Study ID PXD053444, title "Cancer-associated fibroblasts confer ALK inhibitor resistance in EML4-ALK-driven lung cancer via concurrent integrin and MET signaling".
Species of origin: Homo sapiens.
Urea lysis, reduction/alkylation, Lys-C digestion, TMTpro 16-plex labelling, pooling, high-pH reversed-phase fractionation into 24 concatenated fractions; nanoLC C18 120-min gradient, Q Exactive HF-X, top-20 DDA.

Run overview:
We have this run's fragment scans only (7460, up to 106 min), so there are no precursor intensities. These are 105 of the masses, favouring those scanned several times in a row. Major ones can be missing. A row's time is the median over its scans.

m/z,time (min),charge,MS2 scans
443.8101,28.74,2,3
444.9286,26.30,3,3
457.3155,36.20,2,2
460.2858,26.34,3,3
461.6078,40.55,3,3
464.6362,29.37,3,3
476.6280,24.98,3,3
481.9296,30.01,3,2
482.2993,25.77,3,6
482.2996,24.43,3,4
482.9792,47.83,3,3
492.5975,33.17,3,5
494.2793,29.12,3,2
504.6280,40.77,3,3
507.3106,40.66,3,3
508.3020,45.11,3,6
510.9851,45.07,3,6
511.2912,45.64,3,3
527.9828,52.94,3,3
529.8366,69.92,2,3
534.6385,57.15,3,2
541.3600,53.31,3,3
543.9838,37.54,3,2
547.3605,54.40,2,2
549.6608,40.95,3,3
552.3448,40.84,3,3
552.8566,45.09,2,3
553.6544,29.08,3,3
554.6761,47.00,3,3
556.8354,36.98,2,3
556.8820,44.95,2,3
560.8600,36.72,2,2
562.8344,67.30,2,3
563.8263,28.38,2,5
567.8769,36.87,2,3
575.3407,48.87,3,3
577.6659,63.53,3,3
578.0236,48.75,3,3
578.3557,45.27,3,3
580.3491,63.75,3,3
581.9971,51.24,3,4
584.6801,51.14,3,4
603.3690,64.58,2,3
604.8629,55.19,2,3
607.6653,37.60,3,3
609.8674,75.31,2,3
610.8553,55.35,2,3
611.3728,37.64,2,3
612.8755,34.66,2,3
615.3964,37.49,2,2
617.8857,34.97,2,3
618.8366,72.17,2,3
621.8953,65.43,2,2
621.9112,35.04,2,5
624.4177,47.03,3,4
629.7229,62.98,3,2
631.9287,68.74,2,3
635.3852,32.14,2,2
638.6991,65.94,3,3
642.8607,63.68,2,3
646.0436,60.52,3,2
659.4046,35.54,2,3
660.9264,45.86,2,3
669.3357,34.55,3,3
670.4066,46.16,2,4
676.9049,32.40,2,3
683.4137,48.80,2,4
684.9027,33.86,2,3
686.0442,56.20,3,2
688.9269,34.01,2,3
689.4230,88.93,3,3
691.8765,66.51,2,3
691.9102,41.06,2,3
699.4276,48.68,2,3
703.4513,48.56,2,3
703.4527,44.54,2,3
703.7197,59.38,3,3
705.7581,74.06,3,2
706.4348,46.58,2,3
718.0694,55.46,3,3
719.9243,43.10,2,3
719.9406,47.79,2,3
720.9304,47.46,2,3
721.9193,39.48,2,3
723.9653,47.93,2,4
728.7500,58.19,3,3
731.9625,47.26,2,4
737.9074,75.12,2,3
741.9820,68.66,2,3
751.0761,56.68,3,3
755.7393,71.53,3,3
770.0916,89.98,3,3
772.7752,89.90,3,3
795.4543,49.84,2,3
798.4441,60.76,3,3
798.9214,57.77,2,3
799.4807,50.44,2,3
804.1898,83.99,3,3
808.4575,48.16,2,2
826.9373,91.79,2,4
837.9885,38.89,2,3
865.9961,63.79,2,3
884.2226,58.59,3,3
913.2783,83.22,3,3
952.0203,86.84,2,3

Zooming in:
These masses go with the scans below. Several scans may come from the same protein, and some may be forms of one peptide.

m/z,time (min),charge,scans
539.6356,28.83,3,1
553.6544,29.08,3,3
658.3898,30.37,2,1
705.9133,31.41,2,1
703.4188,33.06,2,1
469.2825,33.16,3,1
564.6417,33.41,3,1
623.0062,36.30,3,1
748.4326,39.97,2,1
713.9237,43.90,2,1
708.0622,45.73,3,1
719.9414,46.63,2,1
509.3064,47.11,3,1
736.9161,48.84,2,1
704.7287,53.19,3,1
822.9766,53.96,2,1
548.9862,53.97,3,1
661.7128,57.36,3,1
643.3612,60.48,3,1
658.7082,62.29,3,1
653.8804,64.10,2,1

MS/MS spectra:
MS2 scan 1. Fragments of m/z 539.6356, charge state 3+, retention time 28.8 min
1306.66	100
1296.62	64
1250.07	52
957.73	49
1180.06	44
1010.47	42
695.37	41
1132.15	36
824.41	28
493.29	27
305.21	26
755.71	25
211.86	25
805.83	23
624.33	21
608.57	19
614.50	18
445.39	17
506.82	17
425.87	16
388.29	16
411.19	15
Proposed peptide: [+304.2071]-TSMAEGERK[+304.2071]
Confidence: strong, 95%
Fragment annotation: b2 493.29, b3 624.33, b4 695.37, b5 824.41, b7 1010.47

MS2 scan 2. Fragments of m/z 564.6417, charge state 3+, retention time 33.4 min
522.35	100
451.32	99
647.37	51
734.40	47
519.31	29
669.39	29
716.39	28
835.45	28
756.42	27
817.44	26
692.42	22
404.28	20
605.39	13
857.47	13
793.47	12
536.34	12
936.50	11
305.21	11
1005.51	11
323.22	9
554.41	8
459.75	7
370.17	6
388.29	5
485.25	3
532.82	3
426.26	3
Proposed peptide: [+304.2071]-VDQSTTSM[+15.9949]AK[+304.2071]
Confidence: very strong, 99%
Fragment annotation: intact tag 305.21, b1 404.28, y1 451.32, b2 519.31, y2 522.35, y3-64 605.39, b3 647.37, y3 669.39, y4-64 692.42, b4-18 716.39, b4 734.40, y4 756.42, y5-64 793.47, b5-18 817.44, b5 835.45, y5 857.47, b6 936.50, b7-18 1005.51

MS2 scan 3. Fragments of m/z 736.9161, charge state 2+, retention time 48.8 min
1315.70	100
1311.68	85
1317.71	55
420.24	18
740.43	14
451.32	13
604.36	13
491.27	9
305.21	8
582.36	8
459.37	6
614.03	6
Proposed peptide: [+304.2071]-DALESAMK[+304.2071]
Confidence: strong, 95%
Fragment annotation: intact tag 305.21, b1 420.24, y1 451.32, b2 491.27, y2 582.36, b3 604.36, y4 740.43

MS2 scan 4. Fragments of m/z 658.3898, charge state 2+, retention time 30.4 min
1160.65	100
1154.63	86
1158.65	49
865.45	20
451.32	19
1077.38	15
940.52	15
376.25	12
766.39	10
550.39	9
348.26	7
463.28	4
Proposed peptide: [+304.2071]-ASSSEVK[+304.2071]
Confidence: very strong, 98%
Fragment annotation: a1 348.26, b1 376.25, y1 451.32, b2 463.28, y2 550.39, b5 766.39, b6 865.45, y6 940.52

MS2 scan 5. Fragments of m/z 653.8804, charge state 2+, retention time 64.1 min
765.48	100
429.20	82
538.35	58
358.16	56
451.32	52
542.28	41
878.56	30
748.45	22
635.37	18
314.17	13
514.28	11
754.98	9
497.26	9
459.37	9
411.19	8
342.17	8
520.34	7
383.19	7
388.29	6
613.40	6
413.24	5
Proposed peptide: DLEALLNSK[+304.2071]
Confidence: very strong, 99%
Fragment annotation: internal LEA 314.17, b3 358.16, b4-18 411.19, b4 429.20, y1 451.32, a5 514.28, y2-18 520.34, y2 538.35, b5 542.28, y3-17 635.37, y4-17 748.45, y4 765.48, y5 878.56

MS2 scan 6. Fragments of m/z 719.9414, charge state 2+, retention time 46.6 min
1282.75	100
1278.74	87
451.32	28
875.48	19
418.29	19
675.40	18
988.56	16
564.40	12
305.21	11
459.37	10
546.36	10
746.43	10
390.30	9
Proposed peptide: [+304.2071]-LQEAEIK[+304.2071]
Confidence: strong, 95%
Fragment annotation: intact tag 305.21, a1 390.30, b1 418.29, y1 451.32, b2 546.36, y2 564.40, b3 675.40, b4 746.43, b5 875.48, b6 988.56

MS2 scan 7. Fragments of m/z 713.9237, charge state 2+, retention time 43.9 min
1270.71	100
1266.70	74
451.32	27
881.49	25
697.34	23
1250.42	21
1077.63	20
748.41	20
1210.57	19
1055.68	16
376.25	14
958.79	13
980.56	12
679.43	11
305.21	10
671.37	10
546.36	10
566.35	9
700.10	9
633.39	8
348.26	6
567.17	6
Proposed peptide: [+304.2071]-AAVSDLDK[+304.2071]
Confidence: very strong, 99%
Fragment annotation: a1 348.26, b1 376.25, y1 451.32, b3 546.36, y2 566.35, b4 633.39, y3 679.43, b5 748.41, y5 881.49, y6 980.56

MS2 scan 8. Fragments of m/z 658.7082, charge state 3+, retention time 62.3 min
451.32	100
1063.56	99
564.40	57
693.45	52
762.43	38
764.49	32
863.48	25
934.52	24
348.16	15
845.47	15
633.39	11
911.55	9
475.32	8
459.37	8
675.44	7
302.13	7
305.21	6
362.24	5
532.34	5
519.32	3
Proposed peptide: [+304.2071]-GLGTETAEFAELK[+304.2071]
Confidence: very strong, 99%
Fragment annotation: internal ETA 302.13, intact tag 305.21, internal AEF 348.16, b1 362.24, y1 451.32, b2 475.32, b3 532.34, y2 564.40, b4 633.39, y3-18 675.44, y3 693.45, b5 762.43, y4 764.49, b6-18 845.47, b6 863.48, y5 911.55, b7 934.52, b8 1063.56

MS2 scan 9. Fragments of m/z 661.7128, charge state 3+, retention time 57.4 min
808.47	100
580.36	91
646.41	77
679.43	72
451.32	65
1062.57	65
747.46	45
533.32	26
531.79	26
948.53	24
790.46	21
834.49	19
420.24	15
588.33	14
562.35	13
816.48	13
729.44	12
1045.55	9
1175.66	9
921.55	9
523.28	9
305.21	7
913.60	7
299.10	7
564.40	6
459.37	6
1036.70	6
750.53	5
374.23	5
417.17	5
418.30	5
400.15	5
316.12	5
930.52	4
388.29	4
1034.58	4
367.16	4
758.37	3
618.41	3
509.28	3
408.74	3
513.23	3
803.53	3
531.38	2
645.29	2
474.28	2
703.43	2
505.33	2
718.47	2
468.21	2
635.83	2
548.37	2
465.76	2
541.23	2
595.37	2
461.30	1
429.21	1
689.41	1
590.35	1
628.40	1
Proposed peptide: [+304.2071]-RDTHFTIEDLK[+304.2071]
Confidence: weak, 40%
Fragment annotation: intact tag 305.21, y1 451.32, b6-17(2+) 523.28, b6(2+) 531.79, y2 564.40, b7(2+) 588.33, y3 679.43, y4-18 790.46, y4 808.47, y5 921.55, b6 1062.57

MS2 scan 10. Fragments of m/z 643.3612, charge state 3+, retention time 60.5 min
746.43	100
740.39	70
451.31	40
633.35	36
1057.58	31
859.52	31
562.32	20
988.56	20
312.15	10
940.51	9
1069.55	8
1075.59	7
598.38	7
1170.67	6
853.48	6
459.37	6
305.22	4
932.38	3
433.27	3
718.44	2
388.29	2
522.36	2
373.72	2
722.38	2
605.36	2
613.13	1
Proposed peptide: [+304.2071]-QEALIESLC[+57.0215]EK[+304.2071]
Confidence: very strong, 99%
Fragment annotation: b1 433.27, y1 451.31, a3 605.36, b3 633.35, a4 718.44, y3-18 722.38, y3 740.39, b4 746.43, y4 853.48, b5 859.52, y5 940.51, b6 988.56, b7-18 1057.58, y6 1069.55, b7 1075.59, b8-18 1170.67

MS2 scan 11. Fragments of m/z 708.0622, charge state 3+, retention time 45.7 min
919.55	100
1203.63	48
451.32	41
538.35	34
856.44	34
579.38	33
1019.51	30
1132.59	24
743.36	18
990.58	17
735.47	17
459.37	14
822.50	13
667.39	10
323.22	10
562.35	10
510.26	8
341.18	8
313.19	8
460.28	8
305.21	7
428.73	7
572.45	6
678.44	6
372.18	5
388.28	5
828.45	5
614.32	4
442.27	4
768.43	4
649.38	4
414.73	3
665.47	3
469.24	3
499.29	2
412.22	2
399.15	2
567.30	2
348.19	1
Proposed peptide: [+304.2071]-HGDEIYIAPSGVQK[+304.2071]
Confidence: very strong, 99%
Fragment annotation: intact tag 305.21, internal PSGV 341.18, internal YIA 348.19, b4(2+) 372.18, b5(2+) 428.73, b1 442.27, y1 451.32, y6(2+) 460.28, internal PSGVQ 469.24, b2 499.29, b6(2+) 510.26, y2-17 562.35, y2 579.38, b3 614.32, y3 678.44, y4 735.47, b4 743.36, y5 822.50, a5 828.45, b5 856.44, y6 919.55, y7 990.58, b6 1019.51, b7 1132.59, b8 1203.63

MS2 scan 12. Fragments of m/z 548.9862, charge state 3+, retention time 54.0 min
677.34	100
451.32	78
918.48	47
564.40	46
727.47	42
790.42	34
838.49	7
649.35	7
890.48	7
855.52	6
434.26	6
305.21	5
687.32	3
Proposed peptide: [+304.2071]-ENELQYLK[+304.2071]
Confidence: very strong, 99%
Fragment annotation: intact tag 305.21, b1 434.26, y1 451.32, y2 564.40, a3 649.35, b3 677.34, y3 727.47, b4 790.42, y4-17 838.49, y4 855.52, a5 890.48, b5 918.48

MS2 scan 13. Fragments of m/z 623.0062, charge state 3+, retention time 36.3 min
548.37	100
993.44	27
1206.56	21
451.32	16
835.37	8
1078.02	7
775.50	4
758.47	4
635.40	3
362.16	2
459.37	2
Proposed peptide: TSGSRC[+57.0215]SVSAVNLPK[+304.2071]
Confidence: strong, 90%
Fragment annotation: y1 451.32, y2 548.37, y4-17 758.47, y4 775.50, b8 835.37, b10 993.44, b12 1206.56

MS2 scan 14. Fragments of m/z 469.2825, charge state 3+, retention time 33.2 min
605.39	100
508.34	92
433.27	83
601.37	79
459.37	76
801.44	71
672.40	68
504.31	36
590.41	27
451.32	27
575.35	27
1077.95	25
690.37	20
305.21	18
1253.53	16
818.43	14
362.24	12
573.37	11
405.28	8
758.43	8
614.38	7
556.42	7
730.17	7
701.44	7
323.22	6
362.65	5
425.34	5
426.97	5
Proposed peptide: [+304.2071]-GAPAAEPGK[+304.2071]
Confidence: very strong, 99%
Fragment annotation: intact tag 305.21, a2 405.28, b2 433.27, y1 451.32, y2 508.34, a4 573.37, b4 601.37, y3 605.39, b5 672.40, b6 801.44

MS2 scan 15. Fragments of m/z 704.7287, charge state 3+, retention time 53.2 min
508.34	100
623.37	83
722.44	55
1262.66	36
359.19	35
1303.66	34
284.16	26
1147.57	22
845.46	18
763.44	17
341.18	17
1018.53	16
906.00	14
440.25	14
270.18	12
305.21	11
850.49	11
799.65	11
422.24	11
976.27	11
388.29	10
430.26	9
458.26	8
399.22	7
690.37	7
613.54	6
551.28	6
Proposed peptide: STIGVEFATRSIQVDGK[+304.2071]
Confidence: very strong, 99%
Fragment annotation: internal IGV 270.18, b3-18 284.16, intact tag 305.21, b4-18 341.18, b4 359.19, internal IGVE 399.22, a5 430.26, b5 458.26, y2 508.34, y3 623.37, y4 722.44, y11(2+) 763.44, y5 850.49, y14(2+) 906.00, b12 1262.66

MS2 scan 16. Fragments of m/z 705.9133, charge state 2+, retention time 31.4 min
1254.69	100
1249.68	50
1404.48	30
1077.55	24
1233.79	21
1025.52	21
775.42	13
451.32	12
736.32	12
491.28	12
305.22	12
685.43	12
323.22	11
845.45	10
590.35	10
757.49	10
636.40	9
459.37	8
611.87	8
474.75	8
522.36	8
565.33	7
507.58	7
Proposed peptide: [+304.2071]-GEVNANAK[+304.2071]
Confidence: very strong, 98%
Fragment annotation: intact tag 305.22, y1 451.32, b2 491.28, y2 522.36, b3 590.35, y3 636.40, b5 775.42

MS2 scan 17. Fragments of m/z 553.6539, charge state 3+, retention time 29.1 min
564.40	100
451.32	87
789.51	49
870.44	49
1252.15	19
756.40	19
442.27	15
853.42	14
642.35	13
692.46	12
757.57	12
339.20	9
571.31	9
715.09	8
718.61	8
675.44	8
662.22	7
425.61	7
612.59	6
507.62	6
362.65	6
Proposed peptide: [+304.2071]-HEANNPQLK[+304.2071]
Confidence: very strong, 99%
Fragment annotation: internal PQL 339.20, b1 442.27, y1 451.32, y2 564.40, b3 642.35, y3-17 675.44, y3 692.46, b4 756.40, y4 789.51, b5-17 853.42, b5 870.44

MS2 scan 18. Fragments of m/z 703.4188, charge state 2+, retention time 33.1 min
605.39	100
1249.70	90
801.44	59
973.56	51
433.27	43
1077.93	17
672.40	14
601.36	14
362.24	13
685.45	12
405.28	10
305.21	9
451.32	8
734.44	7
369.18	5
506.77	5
Same neutral mass as scan 14, at another charge and at about the same time. Recurring here: scan 14's b2, b4, b5, b6, y1 and y3.
Proposed peptide: [+304.2071]-GAPAAEPGK[+304.2071]
Confidence: very strong, 99%
Fragment annotation: intact tag 305.21, b1 362.24, internal PAAE 369.18, a2 405.28, b2 433.27, y1 451.32, b4 601.36, y3 605.39, b5 672.40, y4 734.44, b6 801.44, y7 973.56

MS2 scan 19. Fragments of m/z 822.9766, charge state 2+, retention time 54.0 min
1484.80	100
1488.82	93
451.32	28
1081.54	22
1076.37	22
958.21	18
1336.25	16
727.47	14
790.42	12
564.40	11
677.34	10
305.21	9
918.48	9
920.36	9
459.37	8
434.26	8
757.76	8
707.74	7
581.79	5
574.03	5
The same neutral mass as scan 12, in a different charge state and at about the same time. The peaks in common include that scan's b1, b3, b4, b5, y1, y2 and y3.
Proposed peptide: [+304.2071]-ENELQYLK[+304.2071]
Confidence: very strong, 99%
Fragment annotation: intact tag 305.21, b1 434.26, y1 451.32, y2 564.40, b3 677.34, y3 727.47, b4 790.42, b5 918.48, b6 1081.54

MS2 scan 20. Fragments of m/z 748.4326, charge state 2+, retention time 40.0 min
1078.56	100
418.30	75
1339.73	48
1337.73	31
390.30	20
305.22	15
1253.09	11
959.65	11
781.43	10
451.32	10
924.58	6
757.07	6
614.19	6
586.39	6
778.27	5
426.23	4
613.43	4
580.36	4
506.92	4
Proposed peptide: [+304.2071]-LPAESNEK[+304.2071]
Confidence: moderate, 80%
Fragment annotation: a1 390.30, b1 418.30, y1 451.32, y2 580.36, b3 586.39, y4 781.43, y7 1078.56

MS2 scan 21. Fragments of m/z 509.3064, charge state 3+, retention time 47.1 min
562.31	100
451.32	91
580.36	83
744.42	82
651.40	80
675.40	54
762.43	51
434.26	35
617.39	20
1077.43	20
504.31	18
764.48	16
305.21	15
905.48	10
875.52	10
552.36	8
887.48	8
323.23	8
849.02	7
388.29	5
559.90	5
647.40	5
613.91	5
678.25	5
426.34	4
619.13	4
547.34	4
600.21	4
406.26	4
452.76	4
Proposed peptide: [+304.2071]-EQISLAEK[+304.2071]
Confidence: very strong, 99%
Fragment annotation: intact tag 305.21, a1 406.26, b1 434.26, y1 451.32, b2 562.31, y2 580.36, a3 647.40, y3 651.40, b3 675.40, b4-18 744.42, b4 762.43, y4 764.48, b5 875.52

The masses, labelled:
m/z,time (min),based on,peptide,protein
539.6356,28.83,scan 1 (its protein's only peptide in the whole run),[+304.2071]-TSMAEGERK[+304.2071],POLR1D (rests on one peptide)
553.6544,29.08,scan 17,[+304.2071]-HEANNPQLK[+304.2071],STIP1
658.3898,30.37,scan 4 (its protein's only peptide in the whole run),[+304.2071]-ASSSEVK[+304.2071],PARP4 (rests on one peptide)
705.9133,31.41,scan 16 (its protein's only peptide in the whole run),[+304.2071]-GEVNANAK[+304.2071],LGALS8 (rests on one peptide)
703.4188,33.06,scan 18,[+304.2071]-GAPAAEPGK[+304.2071],IKBIP
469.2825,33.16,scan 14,[+304.2071]-GAPAAEPGK[+304.2071],IKBIP
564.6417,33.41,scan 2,[+304.2071]-VDQSTTSM[+15.9949]AK[+304.2071],IKBIP
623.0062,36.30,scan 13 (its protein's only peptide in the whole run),TSGSRC[+57.0215]SVSAVNLPK[+304.2071],MAP7D1 (rests on one peptide)
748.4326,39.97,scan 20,[+304.2071]-LPAESNEK[+304.2071] (uncertain),"OSBP, if the peptide is right"
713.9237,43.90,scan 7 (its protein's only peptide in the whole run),[+304.2071]-AAVSDLDK[+304.2071],ZFYVE16 (rests on one peptide)
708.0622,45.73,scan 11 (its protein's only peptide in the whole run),[+304.2071]-HGDEIYIAPSGVQK[+304.2071],APIP (rests on one peptide)
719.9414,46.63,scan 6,[+304.2071]-LQEAEIK[+304.2071],CLIP1 (or a close relative)
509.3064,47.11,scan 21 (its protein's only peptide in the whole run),[+304.2071]-EQISLAEK[+304.2071],CLIP2 (rests on one peptide)
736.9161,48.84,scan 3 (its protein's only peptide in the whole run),[+304.2071]-DALESAMK[+304.2071],SEC16A (rests on one peptide)
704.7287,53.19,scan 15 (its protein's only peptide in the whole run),STIGVEFATRSIQVDGK[+304.2071],RAB11B (or a close relative) (rests on one peptide)
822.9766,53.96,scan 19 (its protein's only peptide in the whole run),[+304.2071]-ENELQYLK[+304.2071],TRIOBP (rests on one peptide)
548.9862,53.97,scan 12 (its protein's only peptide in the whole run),[+304.2071]-ENELQYLK[+304.2071],TRIOBP (rests on one peptide)
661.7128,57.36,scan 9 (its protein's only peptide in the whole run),[+304.2071]-RDTHFTIEDLK[+304.2071] (only a guess),"AGBL2, if the peptide is right (rests on one peptide)"
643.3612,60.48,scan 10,[+304.2071]-QEALIESLC[+57.0215]EK[+304.2071],EIF3M
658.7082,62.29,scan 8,[+304.2071]-GLGTETAEFAELK[+304.2071],CLIP1
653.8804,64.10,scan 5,DLEALLNSK[+304.2071],LMNA

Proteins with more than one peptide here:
- Scans 2, 14 and 18: 2 peptides of Inhibitor of nuclear factor kappa-B kinase-interacting protein (IKBIP, Q70UQ0). These scans cover residues 14-22 and 157-166 of its 350 residues.
- Scans 6 and 8: 2 peptides of CAP-Gly domain-containing linker protein 1 (CLIP1, P30622). These scans cover residues 648-660 and 735-741 of its 1438 residues. 1 of the peptides could also come from a close relative.